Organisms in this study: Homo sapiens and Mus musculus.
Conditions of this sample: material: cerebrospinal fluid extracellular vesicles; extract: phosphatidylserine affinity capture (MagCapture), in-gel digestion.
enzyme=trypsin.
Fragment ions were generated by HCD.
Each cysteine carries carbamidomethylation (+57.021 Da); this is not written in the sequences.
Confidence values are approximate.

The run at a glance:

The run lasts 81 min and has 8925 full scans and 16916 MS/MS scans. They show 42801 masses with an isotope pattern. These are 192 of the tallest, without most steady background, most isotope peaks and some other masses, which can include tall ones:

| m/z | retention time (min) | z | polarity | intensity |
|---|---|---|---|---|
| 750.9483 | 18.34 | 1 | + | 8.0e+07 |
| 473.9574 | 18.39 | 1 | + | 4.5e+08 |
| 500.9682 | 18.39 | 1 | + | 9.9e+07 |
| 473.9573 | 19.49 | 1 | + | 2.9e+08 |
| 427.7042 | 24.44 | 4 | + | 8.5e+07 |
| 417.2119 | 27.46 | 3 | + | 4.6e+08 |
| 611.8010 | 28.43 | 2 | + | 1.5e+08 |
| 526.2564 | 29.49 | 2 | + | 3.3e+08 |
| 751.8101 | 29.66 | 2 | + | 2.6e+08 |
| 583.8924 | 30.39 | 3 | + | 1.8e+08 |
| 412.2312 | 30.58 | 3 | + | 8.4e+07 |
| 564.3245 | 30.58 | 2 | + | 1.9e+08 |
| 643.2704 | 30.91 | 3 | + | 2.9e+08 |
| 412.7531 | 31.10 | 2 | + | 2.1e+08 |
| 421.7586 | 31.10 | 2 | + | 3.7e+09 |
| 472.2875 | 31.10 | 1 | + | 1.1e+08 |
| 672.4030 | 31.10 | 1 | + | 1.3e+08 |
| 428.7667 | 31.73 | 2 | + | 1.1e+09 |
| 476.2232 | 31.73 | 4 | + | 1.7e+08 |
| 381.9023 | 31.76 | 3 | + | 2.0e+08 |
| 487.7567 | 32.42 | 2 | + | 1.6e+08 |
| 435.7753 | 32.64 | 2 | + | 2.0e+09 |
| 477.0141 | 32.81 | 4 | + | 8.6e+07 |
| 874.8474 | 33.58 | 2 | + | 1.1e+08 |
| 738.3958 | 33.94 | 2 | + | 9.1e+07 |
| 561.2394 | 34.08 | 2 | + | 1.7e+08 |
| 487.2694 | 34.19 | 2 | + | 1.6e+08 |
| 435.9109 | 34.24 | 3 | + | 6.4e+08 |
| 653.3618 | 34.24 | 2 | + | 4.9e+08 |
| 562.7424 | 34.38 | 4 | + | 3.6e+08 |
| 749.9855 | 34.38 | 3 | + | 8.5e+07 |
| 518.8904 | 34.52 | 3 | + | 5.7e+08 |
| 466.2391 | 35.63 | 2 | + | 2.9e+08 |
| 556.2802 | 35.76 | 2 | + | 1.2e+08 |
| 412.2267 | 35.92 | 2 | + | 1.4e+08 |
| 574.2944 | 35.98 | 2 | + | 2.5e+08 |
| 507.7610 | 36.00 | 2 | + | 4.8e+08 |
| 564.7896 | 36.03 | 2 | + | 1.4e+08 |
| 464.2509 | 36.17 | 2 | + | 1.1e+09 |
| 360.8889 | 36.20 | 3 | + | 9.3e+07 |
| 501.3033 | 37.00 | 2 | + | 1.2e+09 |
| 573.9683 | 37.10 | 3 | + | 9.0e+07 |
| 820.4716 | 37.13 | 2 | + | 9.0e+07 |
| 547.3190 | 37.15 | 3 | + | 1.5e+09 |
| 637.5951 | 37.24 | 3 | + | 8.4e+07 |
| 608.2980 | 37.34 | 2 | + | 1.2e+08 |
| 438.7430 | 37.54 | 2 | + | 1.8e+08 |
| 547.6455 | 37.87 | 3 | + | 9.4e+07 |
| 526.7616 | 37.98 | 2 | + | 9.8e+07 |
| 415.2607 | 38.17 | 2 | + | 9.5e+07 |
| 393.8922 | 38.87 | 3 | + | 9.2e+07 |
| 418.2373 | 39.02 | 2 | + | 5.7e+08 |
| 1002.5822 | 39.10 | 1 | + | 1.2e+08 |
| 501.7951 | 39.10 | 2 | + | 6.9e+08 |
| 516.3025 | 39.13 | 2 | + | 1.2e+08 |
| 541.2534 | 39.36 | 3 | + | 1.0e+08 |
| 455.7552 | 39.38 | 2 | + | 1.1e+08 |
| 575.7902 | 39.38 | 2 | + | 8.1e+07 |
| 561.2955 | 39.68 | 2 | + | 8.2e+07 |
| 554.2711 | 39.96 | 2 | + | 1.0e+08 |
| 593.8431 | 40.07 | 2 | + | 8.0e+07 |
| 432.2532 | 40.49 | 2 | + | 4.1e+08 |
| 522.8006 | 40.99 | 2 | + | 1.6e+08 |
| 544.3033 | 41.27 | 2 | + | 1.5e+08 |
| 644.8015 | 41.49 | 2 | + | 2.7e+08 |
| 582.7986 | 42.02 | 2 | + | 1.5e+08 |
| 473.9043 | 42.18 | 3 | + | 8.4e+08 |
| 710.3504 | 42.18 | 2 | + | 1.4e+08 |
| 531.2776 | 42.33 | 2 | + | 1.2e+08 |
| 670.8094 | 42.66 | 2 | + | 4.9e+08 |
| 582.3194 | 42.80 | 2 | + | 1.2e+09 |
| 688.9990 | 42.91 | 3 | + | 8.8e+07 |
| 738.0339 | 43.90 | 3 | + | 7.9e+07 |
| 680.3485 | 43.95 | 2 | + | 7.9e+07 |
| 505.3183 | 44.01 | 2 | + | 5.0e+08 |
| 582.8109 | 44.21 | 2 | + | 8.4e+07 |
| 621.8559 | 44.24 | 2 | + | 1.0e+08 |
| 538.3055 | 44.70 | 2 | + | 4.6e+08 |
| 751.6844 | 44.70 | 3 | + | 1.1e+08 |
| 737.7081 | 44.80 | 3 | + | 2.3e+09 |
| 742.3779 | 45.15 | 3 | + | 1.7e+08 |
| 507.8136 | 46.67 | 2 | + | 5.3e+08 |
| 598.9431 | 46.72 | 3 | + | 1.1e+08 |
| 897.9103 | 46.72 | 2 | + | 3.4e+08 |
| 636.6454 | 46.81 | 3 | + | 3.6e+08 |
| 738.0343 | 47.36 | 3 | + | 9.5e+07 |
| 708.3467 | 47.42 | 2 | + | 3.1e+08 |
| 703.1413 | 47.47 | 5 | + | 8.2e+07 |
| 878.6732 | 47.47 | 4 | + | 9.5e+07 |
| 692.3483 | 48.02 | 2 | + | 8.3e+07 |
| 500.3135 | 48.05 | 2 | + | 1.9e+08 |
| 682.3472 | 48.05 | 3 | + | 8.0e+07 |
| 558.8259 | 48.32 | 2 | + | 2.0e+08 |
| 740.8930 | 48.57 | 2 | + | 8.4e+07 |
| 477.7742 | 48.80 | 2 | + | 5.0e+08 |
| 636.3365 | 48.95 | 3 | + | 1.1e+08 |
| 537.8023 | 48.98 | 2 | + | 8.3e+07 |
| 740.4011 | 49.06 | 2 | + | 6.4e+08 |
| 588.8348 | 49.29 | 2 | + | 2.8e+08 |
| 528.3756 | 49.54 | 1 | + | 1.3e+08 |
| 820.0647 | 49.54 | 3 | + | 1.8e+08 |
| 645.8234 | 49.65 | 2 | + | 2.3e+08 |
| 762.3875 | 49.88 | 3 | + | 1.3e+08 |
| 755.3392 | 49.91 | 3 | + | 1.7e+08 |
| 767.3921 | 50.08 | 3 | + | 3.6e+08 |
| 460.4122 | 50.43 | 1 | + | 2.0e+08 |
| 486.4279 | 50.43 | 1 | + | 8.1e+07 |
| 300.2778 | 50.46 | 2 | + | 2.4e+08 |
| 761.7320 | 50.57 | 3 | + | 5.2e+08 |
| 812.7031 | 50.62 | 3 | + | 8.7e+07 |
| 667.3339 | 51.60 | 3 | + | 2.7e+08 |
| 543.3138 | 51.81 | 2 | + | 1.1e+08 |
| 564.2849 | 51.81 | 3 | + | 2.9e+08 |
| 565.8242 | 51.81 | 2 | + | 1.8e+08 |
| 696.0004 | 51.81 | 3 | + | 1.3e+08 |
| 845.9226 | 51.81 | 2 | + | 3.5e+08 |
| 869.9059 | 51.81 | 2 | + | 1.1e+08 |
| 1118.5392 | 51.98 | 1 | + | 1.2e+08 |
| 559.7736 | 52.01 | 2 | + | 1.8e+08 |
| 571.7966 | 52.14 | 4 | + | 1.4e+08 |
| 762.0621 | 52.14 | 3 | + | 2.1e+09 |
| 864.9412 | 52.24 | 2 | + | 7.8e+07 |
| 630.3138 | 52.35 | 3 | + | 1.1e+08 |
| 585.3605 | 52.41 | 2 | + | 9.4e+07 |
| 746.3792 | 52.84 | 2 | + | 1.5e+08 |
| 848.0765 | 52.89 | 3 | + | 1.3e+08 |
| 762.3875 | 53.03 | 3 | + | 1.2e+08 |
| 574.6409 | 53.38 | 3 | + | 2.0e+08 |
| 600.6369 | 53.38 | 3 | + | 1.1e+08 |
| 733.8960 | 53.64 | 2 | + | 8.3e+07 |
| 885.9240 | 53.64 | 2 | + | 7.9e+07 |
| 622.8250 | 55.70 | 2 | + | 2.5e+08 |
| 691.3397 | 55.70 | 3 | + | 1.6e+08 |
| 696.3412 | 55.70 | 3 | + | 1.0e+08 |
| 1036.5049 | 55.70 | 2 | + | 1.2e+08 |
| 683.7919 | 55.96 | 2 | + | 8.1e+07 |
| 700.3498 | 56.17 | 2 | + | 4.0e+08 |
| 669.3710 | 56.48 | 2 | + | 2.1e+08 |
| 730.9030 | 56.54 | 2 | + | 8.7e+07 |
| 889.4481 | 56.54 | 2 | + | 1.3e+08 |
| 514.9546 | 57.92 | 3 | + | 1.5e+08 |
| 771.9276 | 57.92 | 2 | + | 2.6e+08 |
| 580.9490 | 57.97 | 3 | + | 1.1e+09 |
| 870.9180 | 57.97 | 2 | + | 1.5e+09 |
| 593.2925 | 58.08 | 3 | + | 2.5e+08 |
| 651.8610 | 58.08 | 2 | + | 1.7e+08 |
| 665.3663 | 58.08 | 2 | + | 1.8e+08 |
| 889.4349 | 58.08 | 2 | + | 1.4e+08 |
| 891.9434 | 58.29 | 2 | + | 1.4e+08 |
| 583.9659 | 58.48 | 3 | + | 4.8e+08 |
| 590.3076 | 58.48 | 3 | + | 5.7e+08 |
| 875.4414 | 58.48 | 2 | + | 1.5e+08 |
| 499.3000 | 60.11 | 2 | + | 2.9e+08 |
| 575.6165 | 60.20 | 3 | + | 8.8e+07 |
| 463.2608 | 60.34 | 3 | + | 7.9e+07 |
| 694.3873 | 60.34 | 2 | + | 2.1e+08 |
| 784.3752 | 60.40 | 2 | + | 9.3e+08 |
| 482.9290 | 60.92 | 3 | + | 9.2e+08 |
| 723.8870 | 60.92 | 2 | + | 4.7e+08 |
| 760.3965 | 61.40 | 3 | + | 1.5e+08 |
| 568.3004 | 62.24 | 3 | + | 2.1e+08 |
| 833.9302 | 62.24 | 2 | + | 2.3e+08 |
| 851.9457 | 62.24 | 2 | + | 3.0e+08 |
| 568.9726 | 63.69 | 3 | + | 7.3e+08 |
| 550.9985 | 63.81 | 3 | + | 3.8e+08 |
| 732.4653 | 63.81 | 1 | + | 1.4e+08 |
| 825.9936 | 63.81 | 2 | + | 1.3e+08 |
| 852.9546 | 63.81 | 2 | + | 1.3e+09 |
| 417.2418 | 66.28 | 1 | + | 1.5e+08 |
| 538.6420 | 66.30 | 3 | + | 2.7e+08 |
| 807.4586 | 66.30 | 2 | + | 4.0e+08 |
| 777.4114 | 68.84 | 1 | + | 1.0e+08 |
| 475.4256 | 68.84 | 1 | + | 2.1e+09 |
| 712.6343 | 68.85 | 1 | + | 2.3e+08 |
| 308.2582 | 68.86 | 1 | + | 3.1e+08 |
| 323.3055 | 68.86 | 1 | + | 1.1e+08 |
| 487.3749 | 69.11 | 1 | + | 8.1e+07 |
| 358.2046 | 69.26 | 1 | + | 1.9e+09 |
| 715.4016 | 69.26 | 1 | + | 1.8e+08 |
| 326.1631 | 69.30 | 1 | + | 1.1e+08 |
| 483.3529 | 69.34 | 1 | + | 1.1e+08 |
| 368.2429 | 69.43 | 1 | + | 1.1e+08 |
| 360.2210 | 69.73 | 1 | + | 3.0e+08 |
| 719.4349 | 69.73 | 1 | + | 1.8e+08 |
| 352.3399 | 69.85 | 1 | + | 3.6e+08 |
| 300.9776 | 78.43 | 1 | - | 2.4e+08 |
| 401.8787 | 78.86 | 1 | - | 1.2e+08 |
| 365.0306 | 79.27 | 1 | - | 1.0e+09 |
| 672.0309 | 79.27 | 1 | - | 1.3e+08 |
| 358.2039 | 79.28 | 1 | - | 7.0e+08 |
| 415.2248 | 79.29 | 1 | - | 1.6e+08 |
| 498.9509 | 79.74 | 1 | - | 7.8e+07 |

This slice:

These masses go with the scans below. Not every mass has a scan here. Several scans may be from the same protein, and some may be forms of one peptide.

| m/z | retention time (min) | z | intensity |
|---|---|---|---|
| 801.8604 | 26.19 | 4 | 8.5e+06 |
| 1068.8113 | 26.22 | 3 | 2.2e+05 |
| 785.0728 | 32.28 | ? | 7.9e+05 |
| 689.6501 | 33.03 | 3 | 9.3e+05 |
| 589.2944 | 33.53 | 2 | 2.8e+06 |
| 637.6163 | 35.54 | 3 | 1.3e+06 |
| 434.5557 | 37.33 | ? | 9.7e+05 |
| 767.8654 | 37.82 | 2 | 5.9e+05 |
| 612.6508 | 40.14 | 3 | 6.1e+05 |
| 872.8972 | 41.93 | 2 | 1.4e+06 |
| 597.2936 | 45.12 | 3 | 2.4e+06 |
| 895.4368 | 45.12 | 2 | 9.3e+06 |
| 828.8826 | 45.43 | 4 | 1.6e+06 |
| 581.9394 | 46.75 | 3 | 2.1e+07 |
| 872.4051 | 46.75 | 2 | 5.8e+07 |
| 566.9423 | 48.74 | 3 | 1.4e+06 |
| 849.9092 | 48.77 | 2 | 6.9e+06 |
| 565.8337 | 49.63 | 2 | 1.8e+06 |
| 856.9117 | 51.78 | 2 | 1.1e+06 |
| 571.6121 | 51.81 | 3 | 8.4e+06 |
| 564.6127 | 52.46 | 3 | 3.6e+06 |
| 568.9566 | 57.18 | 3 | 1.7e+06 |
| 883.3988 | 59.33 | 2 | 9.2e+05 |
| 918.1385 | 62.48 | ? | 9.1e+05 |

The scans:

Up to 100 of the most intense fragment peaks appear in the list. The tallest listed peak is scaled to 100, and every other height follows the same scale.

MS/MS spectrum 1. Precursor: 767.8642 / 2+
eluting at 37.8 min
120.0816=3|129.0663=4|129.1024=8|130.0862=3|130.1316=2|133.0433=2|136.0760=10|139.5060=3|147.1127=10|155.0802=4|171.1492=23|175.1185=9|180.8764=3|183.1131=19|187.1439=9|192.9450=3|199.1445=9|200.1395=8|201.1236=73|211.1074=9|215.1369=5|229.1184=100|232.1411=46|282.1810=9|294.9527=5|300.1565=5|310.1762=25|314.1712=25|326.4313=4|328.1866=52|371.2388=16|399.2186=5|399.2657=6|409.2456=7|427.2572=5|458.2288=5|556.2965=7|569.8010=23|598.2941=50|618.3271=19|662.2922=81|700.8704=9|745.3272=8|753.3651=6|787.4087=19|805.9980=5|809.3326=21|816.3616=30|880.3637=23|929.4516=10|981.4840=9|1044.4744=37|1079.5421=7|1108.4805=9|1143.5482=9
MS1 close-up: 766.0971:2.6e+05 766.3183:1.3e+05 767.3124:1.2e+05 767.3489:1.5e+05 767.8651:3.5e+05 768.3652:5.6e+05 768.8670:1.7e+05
Matches:
1) EVVVDLAM[+15.9949]PM[+15.9949]ADGR (prob. 99%)
From: Prostacyclin synthase (PTGIS, Q16647)
Matched peaks: [(171.15, "int. VV-CO"), (175.12, "y1"), (199.14, "int. VV"), (201.12, "a2"), (211.11, "b2-H2O"), (229.12, "b2"), (232.14, "y2"), (300.16, "int. DLA"), (310.18, "b3-H2O"), (314.17, "int. VVD"), (328.19, "b3"), (409.25, "b4-H2O"), (427.26, "b4"), (598.29, "y6-CH4SO"), (662.29, "y6"), (745.33, "y7-CH4SO"), (809.33, "y7"), (816.36, "y8-CH4SO"), (880.36, "y8"), (929.45, "y9-CH4SO"), (1044.47, "y10-CH4SO"), (1108.48, "y10"), (1143.55, "y11-CH4SO")]

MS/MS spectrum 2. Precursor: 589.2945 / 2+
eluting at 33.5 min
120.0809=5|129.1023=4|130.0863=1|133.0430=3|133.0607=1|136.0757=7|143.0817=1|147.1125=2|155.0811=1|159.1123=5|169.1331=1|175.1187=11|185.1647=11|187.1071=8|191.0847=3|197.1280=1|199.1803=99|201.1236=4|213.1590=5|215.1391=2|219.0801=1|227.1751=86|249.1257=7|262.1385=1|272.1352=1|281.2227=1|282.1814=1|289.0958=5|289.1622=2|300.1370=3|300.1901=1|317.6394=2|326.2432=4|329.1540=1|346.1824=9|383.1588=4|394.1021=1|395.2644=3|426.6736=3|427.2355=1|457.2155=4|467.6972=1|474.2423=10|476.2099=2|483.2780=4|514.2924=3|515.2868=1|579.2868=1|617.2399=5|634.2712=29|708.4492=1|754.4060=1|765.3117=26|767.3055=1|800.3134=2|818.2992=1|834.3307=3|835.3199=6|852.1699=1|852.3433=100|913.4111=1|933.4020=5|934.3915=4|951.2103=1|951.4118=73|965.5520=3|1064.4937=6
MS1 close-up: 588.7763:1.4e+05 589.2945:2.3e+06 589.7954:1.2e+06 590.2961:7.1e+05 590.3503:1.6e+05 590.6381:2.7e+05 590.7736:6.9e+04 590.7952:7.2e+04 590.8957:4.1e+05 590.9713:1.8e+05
Matches:
1) LLVSMCQGNR (prob. 99%)
From: Annexin A7 (ANXA7, P20073)
Matched peaks: [(133.04, "imm. C(cam)"), (159.11, "int. VS-CO"), (175.12, "y1"), (185.16, "int. LV-CO"), (187.11, "int. VS"), (191.08, "int. SM-CO"), (199.18, "a2"), (213.16, "int. LV"), (219.08, "int. SM"), (227.18, "b2"), (272.14, "y2-NH3"), (282.18, "int. LVS-H2O"), (289.10, "int. CQ"), (289.16, "y2"), (300.19, "int. LVS"), (317.64, "y5²⁺"), (326.24, "b3"), (329.15, "y3-NH3"), (346.18, "y3"), (383.16, "y6²⁺"), (395.26, "b4-H2O"), (426.67, "y7²⁺"), (457.22, "y4-NH3"), (467.70, "y8-NH3²⁺"), (474.24, "y4"), (476.21, "y8²⁺"), (617.24, "y5-NH3"), (634.27, "y5"), (765.31, "y6"), (834.33, "y7-H2O"), (835.32, "y7-NH3"), (852.34, "y7"), (933.40, "y8-H2O"), (934.39, "y8-NH3"), (951.41, "y8"), (1064.49, "y9")]

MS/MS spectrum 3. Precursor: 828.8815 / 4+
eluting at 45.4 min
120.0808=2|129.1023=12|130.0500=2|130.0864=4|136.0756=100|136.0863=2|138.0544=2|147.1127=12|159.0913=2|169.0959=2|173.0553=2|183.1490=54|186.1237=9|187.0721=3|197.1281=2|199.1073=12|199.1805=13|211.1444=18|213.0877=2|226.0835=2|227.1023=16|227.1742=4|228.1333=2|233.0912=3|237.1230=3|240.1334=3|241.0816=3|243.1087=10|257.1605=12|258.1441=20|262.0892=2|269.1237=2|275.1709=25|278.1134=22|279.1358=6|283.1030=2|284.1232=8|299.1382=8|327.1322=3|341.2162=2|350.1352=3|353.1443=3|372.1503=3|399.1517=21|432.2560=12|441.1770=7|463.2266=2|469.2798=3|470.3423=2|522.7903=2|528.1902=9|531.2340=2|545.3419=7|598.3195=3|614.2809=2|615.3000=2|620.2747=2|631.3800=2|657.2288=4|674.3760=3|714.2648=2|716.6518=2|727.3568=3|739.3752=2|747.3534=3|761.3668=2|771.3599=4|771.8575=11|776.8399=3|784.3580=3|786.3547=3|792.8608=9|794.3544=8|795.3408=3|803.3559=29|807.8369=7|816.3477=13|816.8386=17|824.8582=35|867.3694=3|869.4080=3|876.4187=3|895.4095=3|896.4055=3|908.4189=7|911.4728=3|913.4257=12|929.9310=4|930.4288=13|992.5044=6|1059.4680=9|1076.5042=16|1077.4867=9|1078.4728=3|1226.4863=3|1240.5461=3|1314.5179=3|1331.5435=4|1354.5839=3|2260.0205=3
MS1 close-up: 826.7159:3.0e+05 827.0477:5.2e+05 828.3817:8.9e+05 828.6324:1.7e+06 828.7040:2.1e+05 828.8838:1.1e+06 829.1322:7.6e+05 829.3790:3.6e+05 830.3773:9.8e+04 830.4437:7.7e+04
Matches:
1) LLNQEEGEYYNVPIPEGDEEGNM[+15.9949]ELRQ[+0.9840]K picked at isotope +2 (prob. 70%)
From: Protein kinase C alpha type (PRKCA, P17252), if the peptide is right
Matched peaks: [(129.10, "y1-H2O"), (130.09, "y1-NH3"), (136.08, "imm. Y"), (147.11, "y1"), (199.18, "a2"), (227.17, "b2"), (258.14, "y2-H2O"), (284.12, "int. PEG"), (341.22, "b3"), (350.14, "int. GEY"), (372.15, "int. NQE"), (399.15, "int. PEGD"), (432.26, "y3"), (441.18, "int. YYN"), (469.28, "b4"), (528.19, "int. PEGDE"), (545.34, "y4"), (598.32, "b5"), (674.38, "y5"), (727.36, "b6"), (792.86, "y14-CH4SO²⁺"), (816.35, "y14-NH3²⁺"), (824.86, "y14²⁺"), (895.41, "b8-H2O"), (896.41, "b8-NH3"), (913.43, "b8"), (929.93, "y16²⁺"), (930.43, "y16²⁺+i"), (1059.47, "b9-NH3"), (1076.50, "b9")]

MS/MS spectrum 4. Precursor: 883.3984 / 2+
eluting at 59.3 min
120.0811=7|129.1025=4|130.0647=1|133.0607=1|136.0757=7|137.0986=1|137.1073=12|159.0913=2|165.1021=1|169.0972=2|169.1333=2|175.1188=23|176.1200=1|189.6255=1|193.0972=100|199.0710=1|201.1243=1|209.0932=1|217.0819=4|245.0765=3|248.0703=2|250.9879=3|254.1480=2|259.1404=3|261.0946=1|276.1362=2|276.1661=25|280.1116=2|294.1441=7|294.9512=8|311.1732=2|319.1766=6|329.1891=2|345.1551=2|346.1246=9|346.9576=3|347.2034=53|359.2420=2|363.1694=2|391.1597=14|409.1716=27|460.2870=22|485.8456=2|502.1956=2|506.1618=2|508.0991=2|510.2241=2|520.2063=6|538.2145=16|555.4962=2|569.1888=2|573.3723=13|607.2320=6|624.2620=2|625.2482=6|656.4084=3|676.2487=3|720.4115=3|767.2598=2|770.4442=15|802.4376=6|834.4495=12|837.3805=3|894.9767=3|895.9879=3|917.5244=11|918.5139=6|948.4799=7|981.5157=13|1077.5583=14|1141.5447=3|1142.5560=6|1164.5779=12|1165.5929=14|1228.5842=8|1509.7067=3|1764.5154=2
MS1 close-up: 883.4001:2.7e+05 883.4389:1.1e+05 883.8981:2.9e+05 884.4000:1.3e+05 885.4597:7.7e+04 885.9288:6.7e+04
Matches: no peptide assigned

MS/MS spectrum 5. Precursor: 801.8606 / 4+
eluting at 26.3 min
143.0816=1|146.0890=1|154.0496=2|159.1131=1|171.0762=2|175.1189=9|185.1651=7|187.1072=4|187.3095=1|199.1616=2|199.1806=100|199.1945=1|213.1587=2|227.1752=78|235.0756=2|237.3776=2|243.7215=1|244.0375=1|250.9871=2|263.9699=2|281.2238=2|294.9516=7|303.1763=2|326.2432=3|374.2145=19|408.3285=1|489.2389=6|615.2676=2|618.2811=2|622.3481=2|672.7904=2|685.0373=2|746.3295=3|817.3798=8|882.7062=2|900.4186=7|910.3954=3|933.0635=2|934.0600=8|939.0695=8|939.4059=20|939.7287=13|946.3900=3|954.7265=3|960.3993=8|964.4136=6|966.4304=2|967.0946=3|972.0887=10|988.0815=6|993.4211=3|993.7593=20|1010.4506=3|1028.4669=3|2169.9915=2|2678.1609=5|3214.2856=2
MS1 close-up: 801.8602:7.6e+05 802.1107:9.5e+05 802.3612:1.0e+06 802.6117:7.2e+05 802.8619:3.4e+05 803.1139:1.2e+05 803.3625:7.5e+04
Compared with scan 2, this peptide measures about 2026.84 Da heavier. The peaks in common include scan 2's b2, b3 and y1.
Matches:
1) LLVSM[+15.9949]CQGNRDENQSINHQM[+15.9949]AQEDAQR (prob. 90%)
From: Annexin A7 (ANXA7, P20073)
Matched peaks: [(159.11, "int. VS-CO"), (175.12, "y1"), (185.17, "int. LV-CO"), (187.11, "int. VS"), (199.18, "a2"), (213.16, "int. LV"), (227.18, "b2"), (235.08, "int. SM[+15.9949]"), (303.18, "y2"), (326.24, "b3"), (374.21, "y3"), (489.24, "y4"), (615.27, "y10²⁺"), (618.28, "y5"), (817.38, "y7"), (900.42, "y8-CH4SO"), (960.40, "y24³⁺"), (964.41, "y8"), (993.42, "y25³⁺"), (1028.47, "y9-CH4SO")]

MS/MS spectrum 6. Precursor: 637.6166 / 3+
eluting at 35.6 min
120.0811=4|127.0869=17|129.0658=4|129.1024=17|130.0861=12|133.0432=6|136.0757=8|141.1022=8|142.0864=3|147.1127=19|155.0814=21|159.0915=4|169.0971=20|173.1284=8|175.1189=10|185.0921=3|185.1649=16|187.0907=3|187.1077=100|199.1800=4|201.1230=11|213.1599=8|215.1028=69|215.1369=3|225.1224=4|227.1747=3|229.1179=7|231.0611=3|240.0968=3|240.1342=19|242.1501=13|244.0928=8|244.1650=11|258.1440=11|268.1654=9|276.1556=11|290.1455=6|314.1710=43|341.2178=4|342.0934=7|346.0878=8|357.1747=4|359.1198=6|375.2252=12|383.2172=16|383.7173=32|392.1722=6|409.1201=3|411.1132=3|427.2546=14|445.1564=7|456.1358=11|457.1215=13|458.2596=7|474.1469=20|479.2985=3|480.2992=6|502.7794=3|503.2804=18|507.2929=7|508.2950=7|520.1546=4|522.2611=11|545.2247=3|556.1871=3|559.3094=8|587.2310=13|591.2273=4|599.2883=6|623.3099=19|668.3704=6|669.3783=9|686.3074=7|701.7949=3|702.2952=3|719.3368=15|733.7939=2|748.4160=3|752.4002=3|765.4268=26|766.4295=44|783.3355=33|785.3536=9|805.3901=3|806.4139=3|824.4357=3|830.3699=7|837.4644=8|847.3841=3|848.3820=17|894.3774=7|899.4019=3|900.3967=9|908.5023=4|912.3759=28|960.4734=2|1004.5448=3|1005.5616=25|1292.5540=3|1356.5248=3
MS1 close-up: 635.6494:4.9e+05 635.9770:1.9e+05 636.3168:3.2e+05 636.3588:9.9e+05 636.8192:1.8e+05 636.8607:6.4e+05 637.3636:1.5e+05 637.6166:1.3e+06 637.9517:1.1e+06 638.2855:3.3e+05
Matches:
1) DVVIQDDDVECTM[+15.9949]VEK (prob. 99%)
From: Protein kinase C alpha type (PRKCA, P17252) (or a close relative)
Matched peaks: [(129.10, "y1-H2O"), (130.09, "y1-NH3"), (133.04, "imm. C(cam)"), (147.11, "y1"), (187.11, "a2"), (215.10, "b2"), (258.14, "y2-H2O"), (276.16, "y2"), (314.17, "b3"), (341.22, "int. VIQ"), (346.09, "int. DDD"), (357.17, "int. IQD"), (359.12, "int. QDD"), (375.23, "y3"), (392.17, "y6²⁺"), (409.12, "int. CTM[+15.9949]"), (427.25, "b4"), (445.16, "int. DDDV"), (458.26, "y4-CH4SO"), (474.15, "int. QDDD"), (522.26, "y4"), (559.31, "y5-CH4SO"), (623.31, "y5"), (719.34, "y6-CH4SO"), (733.79, "y12-H2O²⁺"), (783.34, "y6"), (848.38, "y7-CH4SO"), (894.38, "y7-H2O"), (900.40, "b8"), (912.38, "y7"), (1356.52, "y11")]

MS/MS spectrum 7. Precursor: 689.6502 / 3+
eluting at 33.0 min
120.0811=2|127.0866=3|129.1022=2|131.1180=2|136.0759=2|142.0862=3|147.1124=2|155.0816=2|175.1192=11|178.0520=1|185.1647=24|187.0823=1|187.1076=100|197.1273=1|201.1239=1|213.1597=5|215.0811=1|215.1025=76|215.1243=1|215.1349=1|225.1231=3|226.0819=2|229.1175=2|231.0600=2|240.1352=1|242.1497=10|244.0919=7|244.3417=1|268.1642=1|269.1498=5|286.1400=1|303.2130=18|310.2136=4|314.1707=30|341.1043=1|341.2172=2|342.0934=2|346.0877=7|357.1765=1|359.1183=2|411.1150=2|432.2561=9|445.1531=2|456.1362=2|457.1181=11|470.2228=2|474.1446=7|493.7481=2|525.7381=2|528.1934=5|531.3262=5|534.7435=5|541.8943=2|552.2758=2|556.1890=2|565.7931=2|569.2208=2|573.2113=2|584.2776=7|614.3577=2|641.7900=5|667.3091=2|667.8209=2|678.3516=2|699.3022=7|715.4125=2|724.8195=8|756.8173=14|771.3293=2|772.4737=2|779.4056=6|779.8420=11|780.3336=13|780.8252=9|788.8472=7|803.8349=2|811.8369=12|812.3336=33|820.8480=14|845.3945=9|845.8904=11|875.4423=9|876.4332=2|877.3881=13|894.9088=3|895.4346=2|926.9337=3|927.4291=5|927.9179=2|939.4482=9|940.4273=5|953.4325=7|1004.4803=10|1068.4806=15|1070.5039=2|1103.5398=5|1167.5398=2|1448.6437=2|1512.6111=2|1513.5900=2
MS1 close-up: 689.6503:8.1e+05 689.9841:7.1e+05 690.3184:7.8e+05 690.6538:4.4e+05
Compared with scan 6, this peptide measures about 156.10 Da heavier. Recurring here: scan 6's b2 and b3. Shifted by that mass: scan 6's y1 to 303.21 (y2 here), y2 to 432.26 (y3 here), y3 to 531.33 (y4 here), y4 to 678.35 (y5 here), y5 to 779.41 (y6 here).
Matches:
1) DVVIQDDDVECTM[+15.9949]VEKR (prob. 99%)
From: Protein kinase C alpha type (PRKCA, P17252) (or a close relative)
Matched peaks: [(175.12, "y1"), (185.16, "int. VI-CO"), (187.11, "a2"), (201.12, "int. VE-CO"), (213.16, "int. VI"), (215.10, "b2"), (229.12, "int. VE"), (231.06, "int. DD"), (242.15, "int. IQ"), (244.09, "int. QD"), (303.21, "y2"), (314.17, "b3"), (341.22, "int. VIQ"), (346.09, "int. DDD"), (357.18, "int. IQD"), (359.12, "int. QDD"), (432.26, "y3"), (445.15, "int. DDDV"), (470.22, "y7²⁺"), (474.14, "int. QDDD"), (525.74, "y8-H2O²⁺"), (531.33, "y4"), (534.74, "y8²⁺"), (552.28, "y9-CH4SO²⁺"), (584.28, "y9²⁺"), (614.36, "y5-CH4SO"), (641.79, "y10²⁺"), (667.31, "y11-CH4SO²⁺"), (678.35, "y5"), (699.30, "y11²⁺"), (715.41, "y6-CH4SO"), (724.82, "y12-CH4SO²⁺"), (756.82, "y12²⁺"), (779.41, "y6"), (788.85, "y13-CH4SO²⁺"), (811.84, "y13-H2O²⁺"), (812.33, "y13-NH3²⁺"), (820.85, "y13²⁺"), (845.39, "y14-CH4SO²⁺"), (845.89, "y14-CH4SO²⁺+i"), (875.44, "y7-CH4SO"), (877.39, "y14²⁺"), (926.93, "y15²⁺"), (927.43, "y15²⁺+i"), (1004.48, "y8-CH4SO"), (1068.48, "y8"), (1167.54, "y9")]

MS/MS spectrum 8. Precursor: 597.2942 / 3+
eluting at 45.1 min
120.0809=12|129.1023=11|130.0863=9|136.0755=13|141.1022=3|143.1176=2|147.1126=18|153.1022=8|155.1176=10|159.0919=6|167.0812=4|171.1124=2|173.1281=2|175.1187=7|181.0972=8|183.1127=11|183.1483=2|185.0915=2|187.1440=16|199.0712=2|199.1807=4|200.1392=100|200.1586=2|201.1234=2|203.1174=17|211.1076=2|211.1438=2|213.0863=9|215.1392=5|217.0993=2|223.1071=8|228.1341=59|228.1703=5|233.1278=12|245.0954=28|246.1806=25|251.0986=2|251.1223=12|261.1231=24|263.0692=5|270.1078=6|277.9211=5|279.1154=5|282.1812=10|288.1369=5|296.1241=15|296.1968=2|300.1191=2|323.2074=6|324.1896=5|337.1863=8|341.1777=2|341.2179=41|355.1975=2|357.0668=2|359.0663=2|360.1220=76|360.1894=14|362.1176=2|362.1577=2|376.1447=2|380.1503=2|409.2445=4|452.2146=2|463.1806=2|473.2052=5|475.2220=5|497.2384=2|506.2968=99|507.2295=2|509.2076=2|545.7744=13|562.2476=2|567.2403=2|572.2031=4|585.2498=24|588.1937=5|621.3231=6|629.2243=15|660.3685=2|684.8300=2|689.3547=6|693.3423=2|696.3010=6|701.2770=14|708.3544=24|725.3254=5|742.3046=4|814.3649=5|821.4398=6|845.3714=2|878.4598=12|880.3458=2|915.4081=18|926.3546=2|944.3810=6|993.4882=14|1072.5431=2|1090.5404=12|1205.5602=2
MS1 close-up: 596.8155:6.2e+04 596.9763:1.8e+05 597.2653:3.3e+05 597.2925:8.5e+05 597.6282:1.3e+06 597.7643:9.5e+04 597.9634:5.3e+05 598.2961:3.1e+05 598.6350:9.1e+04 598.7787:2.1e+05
Matches:
1) NLIPM[+15.9949]DPN[+0.9840]GLSDPYVK (prob. 99%)
From: Protein kinase C alpha type (PRKCA, P17252) (or a close relative)
Matched peaks: [(129.10, "y1-H2O"), (130.09, "y1-NH3"), (136.08, "imm. Y"), (143.12, "int. GL-CO"), (147.11, "y1"), (171.11, "int. GL"), (173.13, "int. LS-CO"), (183.11, "int. LS-H2O"), (183.15, "int. IP-CO"), (185.09, "int. DP-CO"), (200.14, "a2"), (201.12, "int. LS"), (211.11, "b2-NH3"), (211.14, "int. IP"), (213.09, "int. DP"), (217.10, "int. PM[+15.9949]-CO"), (228.13, "b2"), (228.17, "y2-H2O"), (233.13, "int. PY-CO"), (245.10, "int. PM[+15.9949]"), (246.18, "y2"), (261.12, "int. PY"), (263.07, "int. M[+15.9949]D"), (270.11, "int. PN[+0.9840]G"), (300.12, "int. SDP"), (323.21, "b3-H2O"), (324.19, "b3-NH3"), (341.22, "b3"), (360.12, "int. PM[+15.9949]D"), (360.19, "int. PYV"), (409.24, "y3"), (463.18, "int. SDPY"), (473.21, "int. IPM[+15.9949]D"), (506.30, "y4"), (545.77, "y10²⁺"), (572.20, "int. PM[+15.9949]DPN[+0.9840]"), (585.25, "int. PN[+0.9840]GLSD"), (621.32, "y5"), (629.22, "int. PM[+15.9949]DPN[+0.9840]G"), (708.35, "y6"), (725.33, "y13²⁺"), (821.44, "y7"), (878.46, "y8"), (993.49, "y9"), (1090.54, "y10"), (1205.56, "y11")]

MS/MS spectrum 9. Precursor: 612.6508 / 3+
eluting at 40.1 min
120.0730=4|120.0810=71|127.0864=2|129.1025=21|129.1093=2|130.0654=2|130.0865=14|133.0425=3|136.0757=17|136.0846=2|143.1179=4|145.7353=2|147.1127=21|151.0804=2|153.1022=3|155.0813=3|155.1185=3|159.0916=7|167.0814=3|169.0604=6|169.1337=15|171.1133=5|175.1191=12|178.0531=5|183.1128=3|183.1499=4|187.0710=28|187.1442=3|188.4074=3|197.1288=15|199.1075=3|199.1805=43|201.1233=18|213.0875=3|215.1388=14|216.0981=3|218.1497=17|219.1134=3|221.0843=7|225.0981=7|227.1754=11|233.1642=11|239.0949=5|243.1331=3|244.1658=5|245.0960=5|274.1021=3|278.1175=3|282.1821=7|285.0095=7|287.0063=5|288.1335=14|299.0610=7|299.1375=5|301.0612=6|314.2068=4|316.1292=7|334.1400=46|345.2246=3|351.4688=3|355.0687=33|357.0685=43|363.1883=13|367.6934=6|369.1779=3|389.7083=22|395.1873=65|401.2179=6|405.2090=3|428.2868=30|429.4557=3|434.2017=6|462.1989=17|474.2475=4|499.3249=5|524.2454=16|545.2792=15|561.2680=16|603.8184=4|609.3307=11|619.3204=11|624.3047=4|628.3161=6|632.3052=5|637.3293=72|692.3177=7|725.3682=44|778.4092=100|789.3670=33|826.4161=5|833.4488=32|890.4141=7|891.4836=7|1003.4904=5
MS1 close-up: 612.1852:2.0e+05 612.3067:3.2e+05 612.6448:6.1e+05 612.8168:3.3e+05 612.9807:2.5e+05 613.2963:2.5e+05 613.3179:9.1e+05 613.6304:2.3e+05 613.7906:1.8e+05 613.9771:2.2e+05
Matches:
1) HSEGLLPVITPM[+15.9949]AGNQR (prob. 99%)
From: Sodium-coupled neutral amino acid transporter 3 (SLC38A3, Q99624)
Matched peaks: [(175.12, "y1"), (225.10, "b2"), (274.10, "int. SEG"), (314.21, "int. VIT"), (363.19, "y7-CH4SO²⁺"), (367.69, "b7²⁺"), (395.19, "y7²⁺"), (524.25, "b5"), (545.28, "y5"), (609.33, "a6"), (619.32, "b6-H2O"), (628.32, "y6-CH4SO"), (637.33, "b6"), (692.32, "y6"), (725.37, "y7-CH4SO"), (789.37, "y7"), (826.42, "y8-CH4SO"), (833.45, "b8"), (890.41, "y8"), (1003.49, "y9")]

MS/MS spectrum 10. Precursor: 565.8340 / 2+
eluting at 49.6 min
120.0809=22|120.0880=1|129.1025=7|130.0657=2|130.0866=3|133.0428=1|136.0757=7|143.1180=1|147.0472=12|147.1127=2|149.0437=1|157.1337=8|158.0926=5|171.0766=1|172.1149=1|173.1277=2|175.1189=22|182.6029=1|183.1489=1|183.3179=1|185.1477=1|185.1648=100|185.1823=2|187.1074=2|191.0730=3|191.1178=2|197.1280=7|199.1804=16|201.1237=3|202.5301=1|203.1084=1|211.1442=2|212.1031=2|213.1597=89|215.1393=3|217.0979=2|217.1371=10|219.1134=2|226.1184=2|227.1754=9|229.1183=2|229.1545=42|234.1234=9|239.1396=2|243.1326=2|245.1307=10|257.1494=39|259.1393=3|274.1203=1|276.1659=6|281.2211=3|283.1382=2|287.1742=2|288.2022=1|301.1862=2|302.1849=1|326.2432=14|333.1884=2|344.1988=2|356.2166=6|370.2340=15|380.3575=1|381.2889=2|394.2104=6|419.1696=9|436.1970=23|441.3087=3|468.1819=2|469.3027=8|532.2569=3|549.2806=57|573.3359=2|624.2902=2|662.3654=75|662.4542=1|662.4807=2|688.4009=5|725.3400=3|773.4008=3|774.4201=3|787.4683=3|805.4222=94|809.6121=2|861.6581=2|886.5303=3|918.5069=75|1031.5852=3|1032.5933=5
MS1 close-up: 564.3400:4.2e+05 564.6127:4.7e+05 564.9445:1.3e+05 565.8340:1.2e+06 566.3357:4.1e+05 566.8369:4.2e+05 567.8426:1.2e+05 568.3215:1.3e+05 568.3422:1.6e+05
Matches:
1) VLIE[+14.0157]ILCTR (prob. 90%)
From: Annexin A7 (ANXA7, P20073)
Matched peaks: [(133.04, "imm. C(cam)"), (158.09, "y1-NH3"), (175.12, "y1"), (185.16, "a2"), (199.18, "int. LI-CO"), (213.16, "b2"), (227.18, "int. LI"), (229.15, "int. IE[+14.0157]-CO"), (239.14, "int. IE[+14.0157]-H2O"), (257.15, "int. IE[+14.0157]"), (259.14, "y2-NH3"), (274.12, "int. LC"), (276.17, "y2"), (326.24, "b3"), (370.23, "int. LIE[+14.0157]"), (394.21, "y6-H2O²⁺"), (419.17, "y3-NH3"), (436.20, "y3"), (441.31, "a4"), (469.30, "b4"), (532.26, "y4-NH3"), (549.28, "y4"), (662.37, "y5"), (805.42, "y6"), (918.51, "y7"), (1031.59, "y8")]

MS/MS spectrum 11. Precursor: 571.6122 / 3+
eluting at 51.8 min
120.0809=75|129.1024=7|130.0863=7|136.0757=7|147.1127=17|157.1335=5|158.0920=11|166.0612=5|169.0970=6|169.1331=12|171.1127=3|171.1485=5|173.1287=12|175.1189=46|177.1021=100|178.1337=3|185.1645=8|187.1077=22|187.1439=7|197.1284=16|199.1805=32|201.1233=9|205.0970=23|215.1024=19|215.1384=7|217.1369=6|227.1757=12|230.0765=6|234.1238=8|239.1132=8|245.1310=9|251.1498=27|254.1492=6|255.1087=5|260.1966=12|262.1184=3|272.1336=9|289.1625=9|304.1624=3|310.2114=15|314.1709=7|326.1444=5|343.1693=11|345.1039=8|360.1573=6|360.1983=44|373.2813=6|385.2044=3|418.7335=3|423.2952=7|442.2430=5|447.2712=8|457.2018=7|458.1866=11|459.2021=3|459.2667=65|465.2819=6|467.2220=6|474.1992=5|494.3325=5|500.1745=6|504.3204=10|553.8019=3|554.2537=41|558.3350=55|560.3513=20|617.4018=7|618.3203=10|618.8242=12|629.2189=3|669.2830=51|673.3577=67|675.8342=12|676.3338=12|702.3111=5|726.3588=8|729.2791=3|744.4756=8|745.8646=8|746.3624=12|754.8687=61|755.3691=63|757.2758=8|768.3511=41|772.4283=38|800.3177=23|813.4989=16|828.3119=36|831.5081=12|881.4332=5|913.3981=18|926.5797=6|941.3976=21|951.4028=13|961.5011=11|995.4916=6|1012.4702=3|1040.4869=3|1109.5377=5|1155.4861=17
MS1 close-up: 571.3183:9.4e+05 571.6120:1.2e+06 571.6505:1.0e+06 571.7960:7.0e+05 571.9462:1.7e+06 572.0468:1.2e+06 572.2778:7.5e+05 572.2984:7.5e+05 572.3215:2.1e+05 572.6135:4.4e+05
Matches:
1) GFGTDEQAIVDVVANR with a sodium ion in place of a proton (+21.982 Da); the site is not settled (prob. 90%)
From: Annexin A7 (ANXA7, P20073)
Matched peaks: [(120.08, "imm. F"), (158.09, "y1-NH3"), (171.11, "int. VA"), (175.12, "y1"), (177.10, "a2"), (187.11, "int. VD-CO"), (205.10, "b2"), (215.10, "int. VD"), (234.12, "a3"), (262.12, "b3"), (272.13, "y2-NH3"), (289.16, "y2"), (314.17, "int. VDV"), (343.17, "y3-NH3"), (360.20, "y3"), (442.24, "y4-NH3"), (459.27, "y4"), (558.34, "y5"), (618.32, "y11²⁺"), (618.82, "y11²⁺+i"), (629.22, "b6"), (673.36, "y6"), (675.83, "y12²⁺"), (676.33, "y12²⁺+i"), (726.36, "y13²⁺"), (729.28, "a7"), (745.86, "y14-H2O²⁺"), (746.36, "y14-NH3²⁺"), (754.87, "y14²⁺"), (755.37, "y14²⁺+i"), (757.28, "b7"), (772.43, "y7"), (800.32, "a8"), (828.31, "b8"), (913.40, "a9"), (941.40, "b9"), (1155.49, "b11")]

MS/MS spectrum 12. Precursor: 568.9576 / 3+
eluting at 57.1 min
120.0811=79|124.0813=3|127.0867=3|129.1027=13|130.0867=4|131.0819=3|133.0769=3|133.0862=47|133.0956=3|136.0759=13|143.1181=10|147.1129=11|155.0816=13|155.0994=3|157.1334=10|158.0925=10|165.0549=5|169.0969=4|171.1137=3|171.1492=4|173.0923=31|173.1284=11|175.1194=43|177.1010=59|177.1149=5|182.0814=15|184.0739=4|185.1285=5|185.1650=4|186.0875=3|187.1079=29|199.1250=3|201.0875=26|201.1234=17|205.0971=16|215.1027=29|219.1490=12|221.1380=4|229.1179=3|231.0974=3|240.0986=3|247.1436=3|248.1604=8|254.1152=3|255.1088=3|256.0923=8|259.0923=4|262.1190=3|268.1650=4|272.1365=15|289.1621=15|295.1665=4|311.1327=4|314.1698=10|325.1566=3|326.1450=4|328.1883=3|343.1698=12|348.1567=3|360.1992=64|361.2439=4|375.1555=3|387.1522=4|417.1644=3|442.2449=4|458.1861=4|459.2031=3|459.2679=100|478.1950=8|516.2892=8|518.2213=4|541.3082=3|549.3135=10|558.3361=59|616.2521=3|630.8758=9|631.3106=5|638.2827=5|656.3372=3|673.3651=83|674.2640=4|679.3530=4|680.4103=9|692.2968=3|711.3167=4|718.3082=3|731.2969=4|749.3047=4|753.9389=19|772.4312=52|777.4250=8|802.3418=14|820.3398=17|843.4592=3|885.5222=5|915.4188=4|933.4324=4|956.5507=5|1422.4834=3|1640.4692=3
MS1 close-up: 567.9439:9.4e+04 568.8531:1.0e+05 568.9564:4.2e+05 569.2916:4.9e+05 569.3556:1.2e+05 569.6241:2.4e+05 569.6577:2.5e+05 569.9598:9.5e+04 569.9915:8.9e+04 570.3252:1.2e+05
Relative to scan 11, this peptide measures about 7.96 Da lighter. Shared peaks include that scan's b3, y1, y2, y3, y4, y5, y6 and y7. Shifted by that mass: that scan's b7 to 749.30, b8 to 820.34, b9 to 933.43.
Matches:
1) GFGTDE[+14.0157]QAIVDVVANR (prob. 90%)
From: Annexin A7 (ANXA7, P20073)
Matched peaks: [(120.08, "imm. F"), (143.12, "int. VA-CO"), (157.13, "int. AI-CO"), (158.09, "y1-NH3"), (171.11, "int. VA"), (175.12, "y1"), (177.10, "a2"), (185.13, "int. AI"), (186.09, "int. AN"), (187.11, "int. VD-CO"), (205.10, "b2"), (215.10, "int. VD"), (231.10, "int. DE[+14.0157]-CO"), (259.09, "int. DE[+14.0157]"), (262.12, "b3"), (272.14, "y2-NH3"), (289.16, "y2"), (314.17, "int. VDV"), (328.19, "int. IVD"), (343.17, "y3-NH3"), (360.20, "y3"), (387.15, "int. DE[+14.0157]Q"), (417.16, "int. GTDE[+14.0157]"), (442.24, "y4-NH3"), (458.19, "int. DE[+14.0157]QA"), (459.27, "y4"), (478.20, "b5"), (541.31, "y5-NH3"), (558.34, "y5"), (656.34, "y6-NH3"), (673.37, "y6"), (731.30, "b7-H2O"), (749.30, "b7"), (772.43, "y7"), (802.34, "b8-H2O"), (820.34, "b8"), (885.52, "y8"), (915.42, "b9-H2O"), (933.43, "b9"), (956.55, "y9")]

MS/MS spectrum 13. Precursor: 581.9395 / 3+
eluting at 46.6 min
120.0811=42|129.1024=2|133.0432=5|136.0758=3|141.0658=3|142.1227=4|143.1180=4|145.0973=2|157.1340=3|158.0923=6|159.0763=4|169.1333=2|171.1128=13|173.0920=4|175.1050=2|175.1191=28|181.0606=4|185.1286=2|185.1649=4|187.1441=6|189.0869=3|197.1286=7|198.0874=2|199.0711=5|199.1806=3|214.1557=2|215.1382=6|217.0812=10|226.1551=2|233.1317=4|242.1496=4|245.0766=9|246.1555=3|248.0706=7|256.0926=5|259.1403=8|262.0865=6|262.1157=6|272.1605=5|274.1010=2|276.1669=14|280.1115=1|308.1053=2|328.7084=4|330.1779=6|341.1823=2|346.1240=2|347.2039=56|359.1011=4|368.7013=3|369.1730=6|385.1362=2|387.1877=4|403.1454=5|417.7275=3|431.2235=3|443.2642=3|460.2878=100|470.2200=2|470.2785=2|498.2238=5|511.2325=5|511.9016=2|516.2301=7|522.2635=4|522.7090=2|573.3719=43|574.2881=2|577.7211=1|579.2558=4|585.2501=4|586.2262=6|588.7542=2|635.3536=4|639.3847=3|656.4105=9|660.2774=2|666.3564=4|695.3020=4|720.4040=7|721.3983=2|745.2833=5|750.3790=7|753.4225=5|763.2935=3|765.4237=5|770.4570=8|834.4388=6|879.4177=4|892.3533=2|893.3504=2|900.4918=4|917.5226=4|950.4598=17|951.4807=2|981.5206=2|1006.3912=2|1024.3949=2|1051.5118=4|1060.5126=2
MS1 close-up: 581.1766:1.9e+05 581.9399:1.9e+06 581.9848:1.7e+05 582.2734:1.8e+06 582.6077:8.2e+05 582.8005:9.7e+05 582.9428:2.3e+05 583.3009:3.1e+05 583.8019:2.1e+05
Matches:
1) LGTDESCFNM[+15.9949]ILATR (prob. 99%)
From: Annexin A7 (ANXA7, P20073)
Matched peaks: [(120.08, "imm. F"), (133.04, "imm. C(cam)"), (141.07, "int. GT-H2O"), (143.12, "a2"), (145.10, "int. AT-CO"), (157.13, "int. LA-CO"), (158.09, "y1-NH3"), (159.08, "int. GT"), (171.11, "b2"), (173.09, "int. AT"), (175.12, "y1"), (185.13, "int. LA"), (189.09, "int. TD-CO"), (199.07, "int. TD-H2O"), (217.08, "int. TD"), (245.08, "int. DE"), (248.07, "int. SC"), (256.09, "int. GTD-H2O"), (259.14, "y2-NH3"), (262.09, "int. NM[+15.9949]"), (272.16, "b3"), (274.10, "int. GTD"), (276.17, "y2"), (280.11, "int. CF-CO"), (308.11, "int. CF"), (330.18, "y3-NH3"), (346.12, "int. TDE"), (347.20, "y3"), (369.17, "b4-H2O"), (387.19, "b4"), (403.15, "int. GTDE"), (417.73, "y7²⁺"), (443.26, "y4-NH3"), (460.29, "y4"), (498.22, "b5-H2O"), (516.23, "b5"), (573.37, "y5"), (585.25, "b6-H2O"), (656.41, "y6-CH4SO"), (720.40, "y6"), (745.28, "b7-H2O"), (763.29, "b7"), (770.46, "y7-CH4SO"), (892.35, "b8-H2O"), (893.35, "b8-H2O+i"), (917.52, "y8-CH4SO"), (981.52, "y8"), (1006.39, "b9-H2O"), (1024.39, "b9")]

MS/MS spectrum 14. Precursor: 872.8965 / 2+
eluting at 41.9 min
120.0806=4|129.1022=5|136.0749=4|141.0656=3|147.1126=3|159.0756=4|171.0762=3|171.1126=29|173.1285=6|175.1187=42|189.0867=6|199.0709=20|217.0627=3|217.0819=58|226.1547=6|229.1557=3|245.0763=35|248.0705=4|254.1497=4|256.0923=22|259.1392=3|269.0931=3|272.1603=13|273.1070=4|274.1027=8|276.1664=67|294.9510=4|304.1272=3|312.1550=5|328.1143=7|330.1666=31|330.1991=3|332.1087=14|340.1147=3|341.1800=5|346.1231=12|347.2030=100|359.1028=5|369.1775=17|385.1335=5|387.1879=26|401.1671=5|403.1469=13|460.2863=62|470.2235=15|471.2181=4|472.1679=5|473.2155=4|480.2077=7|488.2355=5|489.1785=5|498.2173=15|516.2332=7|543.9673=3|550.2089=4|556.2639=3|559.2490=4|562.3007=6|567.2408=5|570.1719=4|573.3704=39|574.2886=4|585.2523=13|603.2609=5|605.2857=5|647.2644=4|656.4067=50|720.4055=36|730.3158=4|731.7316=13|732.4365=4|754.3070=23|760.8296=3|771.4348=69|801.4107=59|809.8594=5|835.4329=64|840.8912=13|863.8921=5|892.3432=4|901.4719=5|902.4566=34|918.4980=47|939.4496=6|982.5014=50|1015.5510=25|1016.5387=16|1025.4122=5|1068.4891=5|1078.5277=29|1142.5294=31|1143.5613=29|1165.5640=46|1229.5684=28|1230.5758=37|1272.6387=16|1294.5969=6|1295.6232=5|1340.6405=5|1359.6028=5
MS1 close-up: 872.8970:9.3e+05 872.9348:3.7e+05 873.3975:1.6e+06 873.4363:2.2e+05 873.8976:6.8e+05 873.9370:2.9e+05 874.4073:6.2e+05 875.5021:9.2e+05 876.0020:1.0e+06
Compared with scan 13, this peptide measures about 0.98 Da heavier. The peaks in common include that scan's b4, b5, y1, y2, y3, y4, y5 and y6. Moved by the same mass: that scan's y8 to 982.50.
Matches:
1) LGTDESCFN[+0.9840]M[+15.9949]ILATR (prob. 99%)
From: Annexin A7 (ANXA7, P20073)
Matched peaks: [(120.08, "imm. F"), (141.07, "int. GT-H2O"), (159.08, "int. GT"), (171.11, "b2"), (175.12, "y1"), (189.09, "int. TD-CO"), (199.07, "int. TD-H2O"), (217.08, "int. TD"), (245.08, "int. DE"), (248.07, "int. SC"), (254.15, "b3-H2O"), (256.09, "int. GTD-H2O"), (259.14, "y2-NH3"), (272.16, "b3"), (274.10, "int. GTD"), (276.17, "y2"), (328.11, "int. TDE-H2O"), (332.11, "int. DES"), (346.12, "int. TDE"), (347.20, "y3"), (369.18, "b4-H2O"), (387.19, "b4"), (403.15, "int. GTDE"), (460.29, "y4"), (488.24, "a5"), (498.22, "b5-H2O"), (516.23, "b5"), (570.17, "int. CFN[+0.9840]M[+15.9949]"), (573.37, "y5"), (585.25, "b6-H2O"), (603.26, "b6"), (656.41, "y6-CH4SO"), (720.41, "y6"), (771.43, "y7-CH4SO"), (835.43, "y7"), (840.89, "parent-CH4SO²⁺"), (863.89, "parent-H2O²⁺"), (892.34, "b8-H2O"), (918.50, "y8-CH4SO"), (982.50, "y8"), (1078.53, "y9-CH4SO"), (1142.53, "y9"), (1165.56, "y10-CH4SO"), (1229.57, "y10"), (1230.58, "y10+i")]

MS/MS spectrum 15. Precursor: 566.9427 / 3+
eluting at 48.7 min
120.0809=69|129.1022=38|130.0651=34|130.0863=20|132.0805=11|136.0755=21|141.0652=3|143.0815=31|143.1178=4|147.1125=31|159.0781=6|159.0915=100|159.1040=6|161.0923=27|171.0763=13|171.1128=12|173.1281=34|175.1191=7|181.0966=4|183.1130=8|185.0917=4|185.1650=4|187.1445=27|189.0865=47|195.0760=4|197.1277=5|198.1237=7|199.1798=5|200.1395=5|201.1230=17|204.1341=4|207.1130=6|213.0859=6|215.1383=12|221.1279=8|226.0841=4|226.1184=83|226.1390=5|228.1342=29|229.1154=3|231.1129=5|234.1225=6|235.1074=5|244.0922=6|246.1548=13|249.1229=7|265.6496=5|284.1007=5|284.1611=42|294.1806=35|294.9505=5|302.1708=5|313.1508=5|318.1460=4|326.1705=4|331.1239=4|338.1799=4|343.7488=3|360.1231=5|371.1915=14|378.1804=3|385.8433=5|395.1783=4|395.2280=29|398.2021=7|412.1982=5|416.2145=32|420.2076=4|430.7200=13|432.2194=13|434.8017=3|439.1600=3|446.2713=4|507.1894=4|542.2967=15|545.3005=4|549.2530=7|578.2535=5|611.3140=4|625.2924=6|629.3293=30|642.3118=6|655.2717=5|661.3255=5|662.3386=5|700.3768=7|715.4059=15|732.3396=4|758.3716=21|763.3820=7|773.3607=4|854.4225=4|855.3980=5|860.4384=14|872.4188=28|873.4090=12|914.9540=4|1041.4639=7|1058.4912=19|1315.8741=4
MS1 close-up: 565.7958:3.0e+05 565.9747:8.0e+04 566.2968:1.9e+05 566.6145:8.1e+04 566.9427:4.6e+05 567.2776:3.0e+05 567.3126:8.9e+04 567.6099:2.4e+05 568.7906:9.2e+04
Matches:
1) STLNPQWNESFTFK (prob. 99%)
From: Protein kinase C alpha type (PRKCA, P17252)
Matched peaks: [(120.08, "imm. F"), (129.10, "y1-H2O"), (130.09, "y1-NH3"), (147.11, "y1"), (159.09, "imm. W"), (161.09, "a2"), (171.08, "b2-H2O"), (187.14, "int. TL-CO"), (189.09, "b2"), (197.13, "int. TL-H2O"), (198.12, "int. PQ-CO"), (200.14, "int. LN-CO"), (207.11, "int. SF-CO"), (215.14, "int. TL"), (221.13, "int. FT-CO"), (226.08, "int. NE-H2O"), (226.12, "int. PQ"), (228.13, "int. LN"), (231.11, "int. FT-H2O"), (235.11, "int. SF"), (244.09, "int. NE"), (249.12, "int. FT"), (284.16, "b3-H2O"), (294.18, "y2"), (302.17, "b3"), (331.12, "int. NES"), (395.23, "y3"), (398.20, "b4-H2O"), (412.20, "int. PQW"), (416.21, "b4"), (542.30, "y4"), (611.31, "y5-H2O"), (629.33, "y5"), (642.31, "y10²⁺"), (758.37, "y6"), (872.42, "y7"), (1041.46, "y8-NH3"), (1058.49, "y8")]

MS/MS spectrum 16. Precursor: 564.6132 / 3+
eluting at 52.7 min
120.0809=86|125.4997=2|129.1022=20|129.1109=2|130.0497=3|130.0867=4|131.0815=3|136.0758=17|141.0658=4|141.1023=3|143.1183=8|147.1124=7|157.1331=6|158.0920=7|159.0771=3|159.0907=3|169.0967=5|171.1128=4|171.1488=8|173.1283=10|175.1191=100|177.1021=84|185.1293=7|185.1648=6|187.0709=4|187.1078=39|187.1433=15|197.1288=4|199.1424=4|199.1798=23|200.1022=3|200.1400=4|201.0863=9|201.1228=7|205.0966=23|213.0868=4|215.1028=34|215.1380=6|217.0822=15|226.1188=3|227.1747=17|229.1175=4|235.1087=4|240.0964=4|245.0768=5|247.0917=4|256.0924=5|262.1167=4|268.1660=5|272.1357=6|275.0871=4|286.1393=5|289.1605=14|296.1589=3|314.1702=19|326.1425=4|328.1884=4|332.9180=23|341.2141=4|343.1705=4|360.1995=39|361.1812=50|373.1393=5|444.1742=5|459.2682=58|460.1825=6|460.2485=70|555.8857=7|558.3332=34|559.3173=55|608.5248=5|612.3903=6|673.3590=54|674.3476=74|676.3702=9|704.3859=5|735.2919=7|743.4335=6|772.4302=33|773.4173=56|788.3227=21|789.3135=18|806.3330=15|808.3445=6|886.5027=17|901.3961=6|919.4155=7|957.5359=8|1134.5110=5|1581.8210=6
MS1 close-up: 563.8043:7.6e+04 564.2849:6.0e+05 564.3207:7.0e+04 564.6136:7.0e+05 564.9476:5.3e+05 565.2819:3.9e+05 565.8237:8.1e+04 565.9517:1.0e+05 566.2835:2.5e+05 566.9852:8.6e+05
Matches: unassigned

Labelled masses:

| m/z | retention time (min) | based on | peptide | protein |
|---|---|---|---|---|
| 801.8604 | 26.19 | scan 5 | LLVSM[+15.9949]CQGNRDENQSINHQM[+15.9949]AQEDAQR | ANXA7 |
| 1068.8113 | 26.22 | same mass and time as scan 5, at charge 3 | LLVSM[+15.9949]CQGNRDENQSINHQM[+15.9949]AQEDAQR | ANXA7 |
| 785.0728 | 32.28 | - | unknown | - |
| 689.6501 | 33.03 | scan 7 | DVVIQDDDVECTM[+15.9949]VEKR | PRKCA (or a close relative) |
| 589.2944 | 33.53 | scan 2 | LLVSMCQGNR | ANXA7 |
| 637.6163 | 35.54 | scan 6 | DVVIQDDDVECTM[+15.9949]VEK | PRKCA (or a close relative) |
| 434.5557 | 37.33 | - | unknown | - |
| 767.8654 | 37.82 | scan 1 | EVVVDLAM[+15.9949]PM[+15.9949]ADGR | PTGIS |
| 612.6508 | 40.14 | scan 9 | HSEGLLPVITPM[+15.9949]AGNQR | SLC38A3 |
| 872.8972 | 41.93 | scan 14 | LGTDESCFN[+0.9840]M[+15.9949]ILATR | ANXA7 |
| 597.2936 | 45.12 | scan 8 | NLIPM[+15.9949]DPN[+0.9840]GLSDPYVK | PRKCA (or a close relative) |
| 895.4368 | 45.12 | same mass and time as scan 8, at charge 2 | NLIPM[+15.9949]DPN[+0.9840]GLSDPYVK | PRKCA (or a close relative) |
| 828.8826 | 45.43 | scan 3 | LLNQEEGEYYNVPIPEGDEEGNM[+15.9949]ELRQ[+0.9840]K picked at isotope +2 (uncertain) | PRKCA, if the peptide is right |
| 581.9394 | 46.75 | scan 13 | LGTDESCFNM[+15.9949]ILATR | ANXA7 |
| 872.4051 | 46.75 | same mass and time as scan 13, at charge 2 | LGTDESCFNM[+15.9949]ILATR | ANXA7 |
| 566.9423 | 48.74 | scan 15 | STLNPQWNESFTFK | PRKCA |
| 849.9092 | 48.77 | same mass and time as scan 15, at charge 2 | STLNPQWNESFTFK | PRKCA |
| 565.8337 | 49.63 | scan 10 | VLIE[+14.0157]ILCTR | ANXA7 |
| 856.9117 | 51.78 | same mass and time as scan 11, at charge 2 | GFGTDEQAIVDVVANR and a sodium ion in place of a proton (+21.982 Da), position not fixed by the fragments | ANXA7 |
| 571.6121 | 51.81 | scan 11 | GFGTDEQAIVDVVANR + a sodium ion in place of a proton (+21.982 Da) (site open) | ANXA7 |
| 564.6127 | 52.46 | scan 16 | unknown | - |
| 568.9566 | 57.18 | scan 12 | GFGTDE[+14.0157]QAIVDVVANR | ANXA7 |
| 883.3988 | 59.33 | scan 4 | unknown | - |
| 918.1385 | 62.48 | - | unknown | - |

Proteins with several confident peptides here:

- Scans 2, 5, 10, 11, 12, 13 and 14: 5 peptides of Annexin A7 (ANXA7, P20073). These scans cover residues 200-215, 279-287, 322-348 and 357-371 of its 488 residues.
- Scans 6, 7, 8 and 15: 4 peptides of Protein kinase C alpha type (PRKCA, P17252). These scans cover residues 182-197, 217-230 and 373-389 of its 672 residues. 3 of the peptides could also come from a close relative. Scan 3 may belong here too.